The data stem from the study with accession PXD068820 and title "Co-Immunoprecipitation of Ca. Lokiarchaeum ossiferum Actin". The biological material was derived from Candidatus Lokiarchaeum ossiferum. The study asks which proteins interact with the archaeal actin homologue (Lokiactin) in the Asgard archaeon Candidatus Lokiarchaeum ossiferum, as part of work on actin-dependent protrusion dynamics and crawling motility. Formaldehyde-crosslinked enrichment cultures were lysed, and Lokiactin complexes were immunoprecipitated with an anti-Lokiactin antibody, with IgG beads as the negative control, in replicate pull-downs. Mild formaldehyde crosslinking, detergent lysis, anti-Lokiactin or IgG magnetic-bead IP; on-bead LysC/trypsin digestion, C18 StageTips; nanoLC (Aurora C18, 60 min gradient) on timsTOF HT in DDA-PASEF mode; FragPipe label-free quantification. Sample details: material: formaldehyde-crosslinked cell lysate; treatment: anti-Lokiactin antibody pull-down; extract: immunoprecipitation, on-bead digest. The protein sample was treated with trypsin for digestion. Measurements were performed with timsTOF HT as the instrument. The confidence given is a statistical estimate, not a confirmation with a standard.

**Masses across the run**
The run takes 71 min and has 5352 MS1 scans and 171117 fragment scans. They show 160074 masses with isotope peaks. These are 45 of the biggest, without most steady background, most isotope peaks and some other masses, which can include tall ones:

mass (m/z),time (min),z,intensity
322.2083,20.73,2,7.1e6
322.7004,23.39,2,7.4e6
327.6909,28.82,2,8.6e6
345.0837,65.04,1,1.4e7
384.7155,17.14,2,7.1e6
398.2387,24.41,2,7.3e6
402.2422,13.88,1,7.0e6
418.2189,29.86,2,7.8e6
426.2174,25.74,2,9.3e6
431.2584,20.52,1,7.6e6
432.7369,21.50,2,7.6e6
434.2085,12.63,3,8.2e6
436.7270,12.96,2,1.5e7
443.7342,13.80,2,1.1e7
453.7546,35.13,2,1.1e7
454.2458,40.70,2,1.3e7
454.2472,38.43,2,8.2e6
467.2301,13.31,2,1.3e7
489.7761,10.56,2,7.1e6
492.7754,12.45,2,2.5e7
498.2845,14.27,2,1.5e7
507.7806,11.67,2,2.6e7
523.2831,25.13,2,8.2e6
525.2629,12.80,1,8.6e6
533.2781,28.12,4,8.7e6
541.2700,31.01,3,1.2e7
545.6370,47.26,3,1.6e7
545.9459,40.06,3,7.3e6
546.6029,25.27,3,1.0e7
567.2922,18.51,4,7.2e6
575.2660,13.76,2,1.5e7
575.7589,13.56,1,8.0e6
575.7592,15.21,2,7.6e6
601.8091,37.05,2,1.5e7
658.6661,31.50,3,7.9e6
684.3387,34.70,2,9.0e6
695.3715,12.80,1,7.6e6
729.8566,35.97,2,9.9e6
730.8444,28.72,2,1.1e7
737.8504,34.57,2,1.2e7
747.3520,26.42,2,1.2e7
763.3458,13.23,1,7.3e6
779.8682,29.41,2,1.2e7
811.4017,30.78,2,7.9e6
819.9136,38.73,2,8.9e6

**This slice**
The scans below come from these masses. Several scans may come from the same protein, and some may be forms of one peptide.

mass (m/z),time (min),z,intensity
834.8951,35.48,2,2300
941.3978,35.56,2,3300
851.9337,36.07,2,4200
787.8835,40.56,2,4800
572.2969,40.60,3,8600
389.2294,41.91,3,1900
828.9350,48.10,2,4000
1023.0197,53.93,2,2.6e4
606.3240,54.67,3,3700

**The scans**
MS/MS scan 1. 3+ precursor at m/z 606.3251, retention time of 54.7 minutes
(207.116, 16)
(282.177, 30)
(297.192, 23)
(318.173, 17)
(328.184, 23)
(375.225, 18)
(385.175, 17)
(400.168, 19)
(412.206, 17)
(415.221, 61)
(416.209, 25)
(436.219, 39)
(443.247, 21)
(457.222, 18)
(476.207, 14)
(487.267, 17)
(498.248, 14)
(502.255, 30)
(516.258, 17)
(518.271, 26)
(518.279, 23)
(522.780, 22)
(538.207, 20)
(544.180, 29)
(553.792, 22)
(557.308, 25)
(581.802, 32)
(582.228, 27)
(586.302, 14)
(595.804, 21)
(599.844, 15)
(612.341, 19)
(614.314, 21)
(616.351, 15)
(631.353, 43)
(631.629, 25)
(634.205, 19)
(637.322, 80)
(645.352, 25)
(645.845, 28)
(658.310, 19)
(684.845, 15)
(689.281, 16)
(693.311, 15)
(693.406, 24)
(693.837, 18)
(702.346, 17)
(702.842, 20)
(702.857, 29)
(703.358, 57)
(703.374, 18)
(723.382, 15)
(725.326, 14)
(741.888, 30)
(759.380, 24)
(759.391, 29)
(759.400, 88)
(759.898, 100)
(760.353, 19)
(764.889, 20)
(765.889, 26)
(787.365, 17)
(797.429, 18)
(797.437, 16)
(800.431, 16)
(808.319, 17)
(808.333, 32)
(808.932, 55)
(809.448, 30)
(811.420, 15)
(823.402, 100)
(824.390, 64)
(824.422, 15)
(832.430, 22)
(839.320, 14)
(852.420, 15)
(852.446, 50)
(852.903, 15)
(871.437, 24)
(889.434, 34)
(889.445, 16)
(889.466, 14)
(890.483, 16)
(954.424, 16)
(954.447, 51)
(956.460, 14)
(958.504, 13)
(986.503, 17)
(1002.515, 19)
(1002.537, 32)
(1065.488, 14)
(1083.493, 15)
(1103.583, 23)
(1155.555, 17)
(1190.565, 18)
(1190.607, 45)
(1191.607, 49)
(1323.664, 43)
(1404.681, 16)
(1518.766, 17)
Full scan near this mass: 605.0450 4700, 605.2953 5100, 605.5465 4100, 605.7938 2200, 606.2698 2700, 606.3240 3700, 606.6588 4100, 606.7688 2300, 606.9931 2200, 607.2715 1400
Sequences that fit:
* ISVIDVSTLEEIHSFK: almost certain, 99%
Fragment assignments:
- 282.177: b(3)-H2O
- 328.184: internal VID
- 415.221: internal SVID
- 436.219: y(7)-H2O++
- 518.271: y(4)
- 595.804: y(10)++
- 631.353: y(5)
- 645.352: y(11)++
- 693.837: y(12)-H2O++
- 702.857: y(12)++
- 759.400: y(13)++
- 759.898: y(13)++ isotope
- 797.437: b(8)-H2O
- 800.431: y(14)-NH3++
- 808.932: y(14)++
- 852.446: y(15)++
- 871.437: y(7)-H2O
- 889.445: y(7)
- 1002.515: y(8)
- 1103.583: y(9)
- 1190.607: y(10)
- 1191.607: y(10) isotope
- 1404.681: y(12)

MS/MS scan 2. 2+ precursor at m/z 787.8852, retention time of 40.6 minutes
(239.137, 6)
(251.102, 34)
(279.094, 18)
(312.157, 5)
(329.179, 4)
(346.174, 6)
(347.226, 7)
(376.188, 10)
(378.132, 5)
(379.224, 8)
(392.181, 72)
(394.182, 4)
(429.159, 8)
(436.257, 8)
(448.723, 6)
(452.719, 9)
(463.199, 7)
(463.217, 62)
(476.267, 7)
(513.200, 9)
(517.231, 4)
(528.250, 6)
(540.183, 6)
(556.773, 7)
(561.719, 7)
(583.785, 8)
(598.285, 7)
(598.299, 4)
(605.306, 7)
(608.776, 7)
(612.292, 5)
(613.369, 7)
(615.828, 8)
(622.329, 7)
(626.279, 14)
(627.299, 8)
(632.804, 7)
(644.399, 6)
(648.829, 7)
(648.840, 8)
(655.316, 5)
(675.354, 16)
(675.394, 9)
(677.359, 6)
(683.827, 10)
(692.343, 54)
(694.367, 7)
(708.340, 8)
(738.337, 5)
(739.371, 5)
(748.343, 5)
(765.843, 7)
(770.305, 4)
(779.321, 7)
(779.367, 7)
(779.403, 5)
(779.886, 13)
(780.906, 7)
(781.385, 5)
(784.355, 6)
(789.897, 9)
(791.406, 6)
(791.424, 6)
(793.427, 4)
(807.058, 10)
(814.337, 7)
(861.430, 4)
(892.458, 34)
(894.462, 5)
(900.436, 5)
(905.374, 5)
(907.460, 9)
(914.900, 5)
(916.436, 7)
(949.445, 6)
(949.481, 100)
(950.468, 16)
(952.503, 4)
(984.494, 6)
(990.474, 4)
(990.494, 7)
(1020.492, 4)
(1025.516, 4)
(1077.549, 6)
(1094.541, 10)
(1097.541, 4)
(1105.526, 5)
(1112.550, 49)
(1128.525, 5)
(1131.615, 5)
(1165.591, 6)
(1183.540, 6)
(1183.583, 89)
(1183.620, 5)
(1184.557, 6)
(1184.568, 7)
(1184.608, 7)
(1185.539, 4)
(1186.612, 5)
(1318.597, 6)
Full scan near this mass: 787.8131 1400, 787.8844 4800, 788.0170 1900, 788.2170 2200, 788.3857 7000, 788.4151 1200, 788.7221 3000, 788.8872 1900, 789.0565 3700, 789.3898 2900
Sequences that fit:
* DYIAYGTVSEESLK: almost certain, 99%
Fragment assignments:
- 251.102: a(2)
- 279.094: b(2)
- 347.226: y(3)
- 392.181: b(3)
- 463.217: b(4)
- 476.267: y(4)
- 556.773: y(10)++
- 583.785: y(11)-NH3++
- 598.285: a(5)
- 605.306: y(5)
- 626.279: b(5)
- 648.840: y(12)++
- 692.343: y(6)
- 779.367: precursor-NH3++
- 784.355: b(7)
- 791.406: y(7)
- 892.458: y(8)
- 949.481: y(9)
- 1094.541: y(10)-H2O
- 1112.550: y(10)
- 1165.591: y(11)-H2O
- 1183.583: y(11)

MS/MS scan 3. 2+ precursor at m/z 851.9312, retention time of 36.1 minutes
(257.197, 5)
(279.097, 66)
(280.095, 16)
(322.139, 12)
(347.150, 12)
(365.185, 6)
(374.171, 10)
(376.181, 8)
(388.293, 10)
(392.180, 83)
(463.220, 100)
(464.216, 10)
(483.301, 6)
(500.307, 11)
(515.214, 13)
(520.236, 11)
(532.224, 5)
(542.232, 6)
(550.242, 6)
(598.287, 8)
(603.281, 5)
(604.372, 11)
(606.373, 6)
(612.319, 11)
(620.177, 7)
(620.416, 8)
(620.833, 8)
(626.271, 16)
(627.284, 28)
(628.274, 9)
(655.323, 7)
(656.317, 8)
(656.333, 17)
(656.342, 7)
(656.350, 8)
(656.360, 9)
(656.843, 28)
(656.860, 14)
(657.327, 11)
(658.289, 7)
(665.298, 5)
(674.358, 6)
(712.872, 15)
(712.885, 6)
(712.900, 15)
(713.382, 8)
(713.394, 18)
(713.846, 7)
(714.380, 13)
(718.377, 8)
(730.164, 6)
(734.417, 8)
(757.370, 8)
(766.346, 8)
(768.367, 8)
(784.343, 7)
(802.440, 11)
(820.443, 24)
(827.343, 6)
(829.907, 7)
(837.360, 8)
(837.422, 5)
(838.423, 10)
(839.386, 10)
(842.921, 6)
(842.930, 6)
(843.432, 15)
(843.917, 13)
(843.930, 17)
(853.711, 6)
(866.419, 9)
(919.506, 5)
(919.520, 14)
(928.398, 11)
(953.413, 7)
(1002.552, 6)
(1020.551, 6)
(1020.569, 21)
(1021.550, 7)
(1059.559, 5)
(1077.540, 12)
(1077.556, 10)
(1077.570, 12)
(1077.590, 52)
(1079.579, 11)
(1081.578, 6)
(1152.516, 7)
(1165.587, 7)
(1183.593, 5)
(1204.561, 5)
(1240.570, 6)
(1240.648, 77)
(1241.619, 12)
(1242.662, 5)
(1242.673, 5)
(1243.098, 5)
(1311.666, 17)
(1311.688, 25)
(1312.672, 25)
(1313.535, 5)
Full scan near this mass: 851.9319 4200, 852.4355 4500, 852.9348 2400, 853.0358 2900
Relative to scan 2, this peptide measures about 128.09 Da heavier. The peaks in common include that scan's b(2), b(3), b(4), b(5) and b(7). Moved by the same mass: that scan's y(4) to 604.372 (y(5) here), y(6) to 820.443 (y(7) here), y(7) to 919.506 (y(8) here), y(8) to 1020.551 (y(9) here), y(9) to 1077.570 (y(10) here).
Sequences that fit:
* DYIAYGTVSEESLKK: almost certain, 99%
Fragment assignments:
- 257.197: y(2)-H2O
- 279.097: b(2)
- 322.139: internal YGT
- 374.171: b(3)-H2O
- 388.293: y(3)
- 392.180: b(3)
- 463.220: b(4)
- 598.287: a(5)
- 604.372: y(5)
- 612.319: y(11)-NH3++
- 620.833: y(11)++
- 626.271: b(5)
- 656.342: y(12)++
- 665.298: b(6)-H2O
- 712.885: y(13)++
- 713.382: y(13)++ isotope
- 766.346: b(7)-H2O
- 784.343: b(7)
- 802.440: y(7)-H2O
- 820.443: y(7)
- 842.921: precursor-H2O++
- 843.432: precursor-NH3++
- 843.930: precursor-NH3++ isotope
- 919.506: y(8)
- 1002.552: y(9)-H2O
- 1020.551: y(9)
- 1021.550: y(9) isotope
- 1059.559: y(10)-H2O
- 1077.570: y(10)
- 1240.648: y(11)
- 1311.688: y(12)

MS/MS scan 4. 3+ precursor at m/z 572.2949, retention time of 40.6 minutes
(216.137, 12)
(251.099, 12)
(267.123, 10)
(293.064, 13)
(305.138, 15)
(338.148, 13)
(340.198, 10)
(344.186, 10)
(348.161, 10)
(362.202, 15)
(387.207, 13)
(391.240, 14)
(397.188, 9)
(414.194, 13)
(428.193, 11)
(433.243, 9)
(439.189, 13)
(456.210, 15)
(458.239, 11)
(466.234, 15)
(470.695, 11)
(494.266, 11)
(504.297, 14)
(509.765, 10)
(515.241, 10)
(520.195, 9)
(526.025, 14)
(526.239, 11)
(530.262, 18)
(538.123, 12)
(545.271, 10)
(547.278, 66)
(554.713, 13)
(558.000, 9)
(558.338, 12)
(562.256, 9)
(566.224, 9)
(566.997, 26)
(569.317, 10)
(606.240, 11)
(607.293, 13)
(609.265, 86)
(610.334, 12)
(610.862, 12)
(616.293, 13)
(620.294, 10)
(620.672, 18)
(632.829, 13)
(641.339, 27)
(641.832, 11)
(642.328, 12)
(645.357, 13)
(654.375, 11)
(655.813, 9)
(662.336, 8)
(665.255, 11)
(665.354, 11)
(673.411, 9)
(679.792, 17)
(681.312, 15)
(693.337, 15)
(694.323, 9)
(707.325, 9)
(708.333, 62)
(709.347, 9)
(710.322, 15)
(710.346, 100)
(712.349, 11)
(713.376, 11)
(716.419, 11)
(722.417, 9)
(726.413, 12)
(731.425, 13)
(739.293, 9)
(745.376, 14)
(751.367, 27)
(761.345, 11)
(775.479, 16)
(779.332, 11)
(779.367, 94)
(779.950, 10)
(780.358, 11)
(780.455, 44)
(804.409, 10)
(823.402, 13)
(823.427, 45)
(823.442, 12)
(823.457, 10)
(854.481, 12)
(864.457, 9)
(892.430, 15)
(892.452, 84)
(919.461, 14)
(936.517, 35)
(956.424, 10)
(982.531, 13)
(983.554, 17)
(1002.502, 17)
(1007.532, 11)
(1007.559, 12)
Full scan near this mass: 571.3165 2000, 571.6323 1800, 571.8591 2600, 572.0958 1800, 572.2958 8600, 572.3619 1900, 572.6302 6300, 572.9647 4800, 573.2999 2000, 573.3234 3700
Sequences that fit:
* DHIQDVALLYNAQSK: almost certain, 99%
Fragment assignments:
- 216.137: y(2)-H2O
- 305.138: b(5)++
- 344.186: y(3)-H2O
- 348.161: b(3)-H2O
- 362.202: y(3)
- 433.243: y(4)
- 494.266: b(9)-H2O++
- 530.262: y(5)-NH3
- 547.278: y(5)
- 609.265: b(5)
- 632.829: b(11)-H2O++
- 641.832: b(11)++
- 642.328: b(11)++ isotope
- 708.333: b(6)
- 710.346: y(6)
- 761.345: b(7)-H2O
- 779.367: b(7)
- 823.427: y(7)
- 864.457: a(8)
- 892.452: b(8)
- 936.517: y(8)
- 1007.559: y(9)

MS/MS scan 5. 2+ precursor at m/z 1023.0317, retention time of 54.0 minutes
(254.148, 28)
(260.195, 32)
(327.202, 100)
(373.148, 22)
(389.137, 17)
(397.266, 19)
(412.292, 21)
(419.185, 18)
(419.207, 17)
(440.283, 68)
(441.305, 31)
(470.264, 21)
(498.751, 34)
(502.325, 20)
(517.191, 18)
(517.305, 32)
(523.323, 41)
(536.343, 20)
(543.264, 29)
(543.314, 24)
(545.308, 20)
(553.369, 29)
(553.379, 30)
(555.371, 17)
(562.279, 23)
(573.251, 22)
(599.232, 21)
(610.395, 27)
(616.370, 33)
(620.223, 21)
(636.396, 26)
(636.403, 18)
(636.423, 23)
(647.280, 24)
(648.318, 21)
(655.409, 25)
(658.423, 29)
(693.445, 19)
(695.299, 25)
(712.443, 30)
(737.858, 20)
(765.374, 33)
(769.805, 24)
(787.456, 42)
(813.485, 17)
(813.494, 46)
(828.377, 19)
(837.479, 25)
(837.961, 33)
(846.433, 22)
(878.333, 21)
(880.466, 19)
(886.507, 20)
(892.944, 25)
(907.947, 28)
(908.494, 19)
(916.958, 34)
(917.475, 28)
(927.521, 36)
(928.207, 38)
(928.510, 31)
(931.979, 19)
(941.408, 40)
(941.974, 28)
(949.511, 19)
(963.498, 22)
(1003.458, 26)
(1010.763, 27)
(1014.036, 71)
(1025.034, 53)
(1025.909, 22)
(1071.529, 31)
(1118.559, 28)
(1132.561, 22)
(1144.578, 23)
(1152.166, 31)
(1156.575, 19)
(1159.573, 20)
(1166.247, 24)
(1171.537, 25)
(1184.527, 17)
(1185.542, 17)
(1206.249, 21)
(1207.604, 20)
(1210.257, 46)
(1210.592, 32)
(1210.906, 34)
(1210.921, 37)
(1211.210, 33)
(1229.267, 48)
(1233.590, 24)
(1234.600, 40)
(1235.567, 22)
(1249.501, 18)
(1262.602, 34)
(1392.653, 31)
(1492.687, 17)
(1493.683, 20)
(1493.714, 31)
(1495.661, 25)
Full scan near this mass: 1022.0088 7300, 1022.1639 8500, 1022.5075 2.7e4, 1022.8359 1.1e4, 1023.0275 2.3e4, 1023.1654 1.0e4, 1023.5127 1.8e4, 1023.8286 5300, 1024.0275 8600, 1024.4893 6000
Sequences that fit:
* IVNIITGTDSEDEGVLELK: almost certain, 99%
Fragment assignments:
- 260.195: y(2)
- 327.202: b(3)
- 412.292: a(4)
- 440.283: b(4)
- 502.325: y(4)
- 536.343: b(5)-NH3
- 553.369: b(5)
- 636.403: b(6)-H2O
- 658.423: y(6)
- 737.858: y(14)-H2O++
- 787.456: y(7)
- 907.947: y(17)-H2O++
- 916.958: y(17)++
- 927.521: b(9)
- 1014.036: precursor-H2O++
- 1118.559: y(10)
- 1233.590: y(11)
- 1492.687: y(14)
- 1493.683: y(14) isotope

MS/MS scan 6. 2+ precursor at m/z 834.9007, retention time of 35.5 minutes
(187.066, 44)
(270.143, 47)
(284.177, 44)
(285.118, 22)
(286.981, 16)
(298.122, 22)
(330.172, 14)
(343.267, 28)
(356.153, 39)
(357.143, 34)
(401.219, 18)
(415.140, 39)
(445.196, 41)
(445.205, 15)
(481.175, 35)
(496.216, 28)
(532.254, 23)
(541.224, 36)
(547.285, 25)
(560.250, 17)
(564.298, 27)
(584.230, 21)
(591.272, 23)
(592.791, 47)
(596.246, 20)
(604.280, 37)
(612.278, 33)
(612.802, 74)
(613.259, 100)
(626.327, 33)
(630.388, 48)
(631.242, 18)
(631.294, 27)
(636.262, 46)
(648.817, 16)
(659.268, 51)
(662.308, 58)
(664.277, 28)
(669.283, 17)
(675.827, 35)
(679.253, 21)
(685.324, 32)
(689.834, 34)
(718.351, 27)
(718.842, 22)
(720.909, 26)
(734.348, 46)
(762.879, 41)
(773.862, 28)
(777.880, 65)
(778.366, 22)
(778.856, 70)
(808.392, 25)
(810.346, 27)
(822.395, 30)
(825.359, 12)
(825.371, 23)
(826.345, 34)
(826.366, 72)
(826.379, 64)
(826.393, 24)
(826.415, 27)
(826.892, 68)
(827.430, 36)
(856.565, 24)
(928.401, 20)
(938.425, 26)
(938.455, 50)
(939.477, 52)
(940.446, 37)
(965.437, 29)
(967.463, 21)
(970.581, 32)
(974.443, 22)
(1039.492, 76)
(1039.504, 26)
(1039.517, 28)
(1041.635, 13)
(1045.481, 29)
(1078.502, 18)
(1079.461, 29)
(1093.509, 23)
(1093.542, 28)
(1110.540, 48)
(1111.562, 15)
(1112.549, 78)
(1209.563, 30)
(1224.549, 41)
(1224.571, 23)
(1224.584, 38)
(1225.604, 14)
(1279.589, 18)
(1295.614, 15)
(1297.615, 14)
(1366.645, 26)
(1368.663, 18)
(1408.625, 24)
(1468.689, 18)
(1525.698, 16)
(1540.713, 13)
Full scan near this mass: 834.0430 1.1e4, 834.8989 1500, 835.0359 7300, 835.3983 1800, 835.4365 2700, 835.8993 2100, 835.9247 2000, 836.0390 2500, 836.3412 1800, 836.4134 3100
Sequences that fit:
* NSTAANATIYAFC[Carbamidomethyl]HK: almost certain, 99%
Fragment assignments:
- 284.177: y(2)
- 285.118: b(3)-H2O
- 356.153: b(4)-H2O
- 357.143: b(4)-NH3
- 445.205: b(5)
- 591.272: y(4)
- 604.280: y(10)-NH3++
- 612.278: b(7)-H2O
- 612.802: y(10)++
- 613.259: b(7)-NH3
- 662.308: y(5)
- 734.348: y(13)++
- 777.880: y(14)++
- 825.371: y(6)
- 826.379: precursor-NH3++
- 826.415: b(9)-H2O
- 938.455: y(7)
- 1039.504: y(8)
- 1078.502: b(11)
- 1093.509: y(9)-NH3
- 1110.540: y(9)
- 1224.584: y(10)
- 1225.604: b(12)
- 1295.614: y(11)
- 1366.645: y(12)

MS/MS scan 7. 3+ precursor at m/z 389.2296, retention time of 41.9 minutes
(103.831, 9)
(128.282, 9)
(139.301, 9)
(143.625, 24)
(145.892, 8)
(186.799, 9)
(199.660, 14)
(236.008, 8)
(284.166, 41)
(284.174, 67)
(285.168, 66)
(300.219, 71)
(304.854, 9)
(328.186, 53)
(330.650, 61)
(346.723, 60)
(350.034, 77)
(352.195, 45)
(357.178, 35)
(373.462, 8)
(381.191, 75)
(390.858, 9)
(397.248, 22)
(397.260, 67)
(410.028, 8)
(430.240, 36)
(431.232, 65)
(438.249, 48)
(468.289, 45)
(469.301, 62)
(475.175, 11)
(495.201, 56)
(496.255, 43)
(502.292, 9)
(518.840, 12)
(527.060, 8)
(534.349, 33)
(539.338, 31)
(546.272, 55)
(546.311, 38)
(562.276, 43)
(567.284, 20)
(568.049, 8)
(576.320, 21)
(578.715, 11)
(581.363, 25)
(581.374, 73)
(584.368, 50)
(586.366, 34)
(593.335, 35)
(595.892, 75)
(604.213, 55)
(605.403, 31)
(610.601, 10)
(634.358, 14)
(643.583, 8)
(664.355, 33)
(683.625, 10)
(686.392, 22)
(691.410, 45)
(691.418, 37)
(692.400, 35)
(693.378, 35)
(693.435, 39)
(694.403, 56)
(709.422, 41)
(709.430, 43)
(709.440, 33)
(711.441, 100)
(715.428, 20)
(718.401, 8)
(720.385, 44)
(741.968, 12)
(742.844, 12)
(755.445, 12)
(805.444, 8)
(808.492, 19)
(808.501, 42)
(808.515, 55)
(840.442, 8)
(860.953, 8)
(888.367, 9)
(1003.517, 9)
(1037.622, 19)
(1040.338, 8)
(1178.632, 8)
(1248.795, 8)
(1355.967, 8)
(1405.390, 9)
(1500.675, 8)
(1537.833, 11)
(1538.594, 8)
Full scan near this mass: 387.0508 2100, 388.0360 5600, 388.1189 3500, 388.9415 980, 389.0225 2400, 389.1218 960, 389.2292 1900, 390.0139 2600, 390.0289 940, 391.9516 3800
Sequences that fit:
* GADLVQLALHK picked at isotope +1: highly likely, 85%
* other: less likely, 15%
Fragment assignments:
- 284.174: y(2)
- 357.178: b(4)
- 397.260: y(3)
- 468.289: y(4)
- 567.284: b(6)-NH3
- 581.374: y(5)
- 692.400: y(6)-NH3
- 709.440: y(6)
- 808.501: y(7)

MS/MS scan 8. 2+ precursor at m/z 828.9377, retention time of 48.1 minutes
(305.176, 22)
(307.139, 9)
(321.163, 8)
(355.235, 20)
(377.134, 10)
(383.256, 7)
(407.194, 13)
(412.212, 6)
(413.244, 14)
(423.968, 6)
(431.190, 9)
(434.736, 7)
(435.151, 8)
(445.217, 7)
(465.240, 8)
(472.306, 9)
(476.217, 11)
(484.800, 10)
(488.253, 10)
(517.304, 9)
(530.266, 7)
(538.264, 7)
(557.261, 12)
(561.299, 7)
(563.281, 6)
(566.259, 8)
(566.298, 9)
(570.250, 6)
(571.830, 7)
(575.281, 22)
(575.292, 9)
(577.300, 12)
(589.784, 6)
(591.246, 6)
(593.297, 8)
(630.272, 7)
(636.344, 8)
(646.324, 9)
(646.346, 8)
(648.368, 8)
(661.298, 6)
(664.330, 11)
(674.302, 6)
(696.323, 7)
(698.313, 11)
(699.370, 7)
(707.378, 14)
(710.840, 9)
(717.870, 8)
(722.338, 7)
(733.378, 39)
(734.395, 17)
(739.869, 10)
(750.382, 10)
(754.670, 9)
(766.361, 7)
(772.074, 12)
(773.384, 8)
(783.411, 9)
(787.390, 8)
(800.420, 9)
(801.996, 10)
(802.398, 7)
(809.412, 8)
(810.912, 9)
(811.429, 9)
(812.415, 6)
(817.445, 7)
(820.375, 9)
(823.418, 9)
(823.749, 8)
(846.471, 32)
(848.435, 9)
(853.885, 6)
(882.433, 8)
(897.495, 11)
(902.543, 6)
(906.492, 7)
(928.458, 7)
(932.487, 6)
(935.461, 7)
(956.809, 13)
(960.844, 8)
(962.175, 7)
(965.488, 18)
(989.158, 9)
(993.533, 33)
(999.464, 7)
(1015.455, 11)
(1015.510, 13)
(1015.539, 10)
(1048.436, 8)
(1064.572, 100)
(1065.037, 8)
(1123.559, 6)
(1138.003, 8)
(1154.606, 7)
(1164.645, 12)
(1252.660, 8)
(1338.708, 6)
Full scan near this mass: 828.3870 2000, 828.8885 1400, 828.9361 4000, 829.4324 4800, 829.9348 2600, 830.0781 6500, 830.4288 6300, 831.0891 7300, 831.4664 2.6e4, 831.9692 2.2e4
Sequences that fit:
* YGVSSVAFLSQNVTGK: highly likely, 90%
Fragment assignments:
- 305.176: y(3)
- 407.194: b(4)
- 476.217: b(5)-H2O
- 575.281: b(6)-H2O
- 593.297: b(6)
- 646.324: b(7)-H2O
- 646.346: y(6)
- 664.330: b(7)
- 733.378: y(7)
- 846.471: y(8)
- 993.533: y(9)
- 1064.572: y(10)

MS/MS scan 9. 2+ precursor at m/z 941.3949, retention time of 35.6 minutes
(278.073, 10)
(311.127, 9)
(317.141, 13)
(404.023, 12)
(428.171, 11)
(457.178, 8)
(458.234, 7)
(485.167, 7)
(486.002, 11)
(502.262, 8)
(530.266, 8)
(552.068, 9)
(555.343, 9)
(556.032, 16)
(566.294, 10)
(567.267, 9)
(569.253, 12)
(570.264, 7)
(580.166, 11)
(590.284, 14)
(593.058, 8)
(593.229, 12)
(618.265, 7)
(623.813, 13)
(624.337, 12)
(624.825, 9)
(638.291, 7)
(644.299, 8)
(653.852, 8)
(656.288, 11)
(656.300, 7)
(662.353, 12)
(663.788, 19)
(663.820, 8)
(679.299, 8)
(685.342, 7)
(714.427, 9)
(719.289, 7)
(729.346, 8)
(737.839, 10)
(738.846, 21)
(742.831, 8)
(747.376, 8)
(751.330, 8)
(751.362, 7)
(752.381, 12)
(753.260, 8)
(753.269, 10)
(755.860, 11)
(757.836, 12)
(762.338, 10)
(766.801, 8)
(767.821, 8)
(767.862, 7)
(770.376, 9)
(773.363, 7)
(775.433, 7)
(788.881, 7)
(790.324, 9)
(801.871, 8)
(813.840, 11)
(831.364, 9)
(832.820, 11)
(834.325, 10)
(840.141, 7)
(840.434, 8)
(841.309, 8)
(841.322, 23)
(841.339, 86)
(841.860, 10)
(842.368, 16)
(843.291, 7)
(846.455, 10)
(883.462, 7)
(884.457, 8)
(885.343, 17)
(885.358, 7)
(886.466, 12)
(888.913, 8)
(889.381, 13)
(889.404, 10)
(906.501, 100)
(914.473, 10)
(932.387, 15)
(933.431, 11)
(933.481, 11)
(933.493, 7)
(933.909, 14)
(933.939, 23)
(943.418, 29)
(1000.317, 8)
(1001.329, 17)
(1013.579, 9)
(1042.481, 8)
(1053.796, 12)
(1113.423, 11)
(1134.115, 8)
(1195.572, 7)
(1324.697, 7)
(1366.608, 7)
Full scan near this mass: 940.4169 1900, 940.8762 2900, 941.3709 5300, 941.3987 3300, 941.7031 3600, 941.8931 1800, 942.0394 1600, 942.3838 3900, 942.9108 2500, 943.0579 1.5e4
Sequences that fit:
* LSPNEDILC[Carbamidomethyl]SC[Carbamidomethyl]GNDC[Carbamidomethyl]K: highly likely, 90%
Fragment assignments:
- 593.229: y(5)
- 656.288: b(6)
- 751.362: b(7)-H2O
- 753.269: y(6)
- 832.820: y(14)-NH3++
- 841.339: y(14)++
- 932.387: precursor-H2O++
- 1000.317: y(8)
- 1042.481: b(9)
- 1113.423: y(9)

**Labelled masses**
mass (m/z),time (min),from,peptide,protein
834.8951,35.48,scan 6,NSTAANATIYAFC[Carbamidomethyl]HK,GTP-binding protein (A0ABY6HM06)
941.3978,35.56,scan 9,LSPNEDILC[Carbamidomethyl]SC[Carbamidomethyl]GNDC[Carbamidomethyl]K,WD40 repeat domain-containing protein (A0ABY6HK42)
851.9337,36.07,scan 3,DYIAYGTVSEESLKK,rpl30
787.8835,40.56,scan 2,DYIAYGTVSEESLK,rpl30
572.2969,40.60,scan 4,DHIQDVALLYNAQSK,Uncharacterized protein (A0ABY6HQB3)
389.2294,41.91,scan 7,GADLVQLALHK picked at isotope +1,Uncharacterized protein (A0ABY6HQB3)
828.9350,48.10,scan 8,YGVSSVAFLSQNVTGK,GTP-binding protein (A0ABY6HM06)
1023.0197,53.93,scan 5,IVNIITGTDSEDEGVLELK,GTP-binding protein (A0ABY6HM06)
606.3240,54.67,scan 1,ISVIDVSTLEEIHSFK,WD40 repeat domain-containing protein (A0ABY6HK42)

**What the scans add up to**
- Scans 1 and 9: 2 peptides of WD40 repeat domain-containing protein (NEF87_000171, A0ABY6HK42). These scans cover residues 194-209 and 220-235 of its 323 residues.
- Scans 2 and 3: 2 peptides of Large ribosomal subunit protein uL30 (rpl30, A0ABY6HWQ2). These scans cover residues 77-91 of its 181 residues.
- Scans 4 and 7: 2 peptides of Uncharacterized protein (NEF87_001813, A0ABY6HQB3). These scans cover residues 56-70 and 171-181 of its 235 residues.
- Scans 5, 6 and 8: 3 peptides of GTP-binding protein (NEF87_000831, A0ABY6HM06). These scans cover residues 41-59, 245-259 and 405-420 of its 447 residues.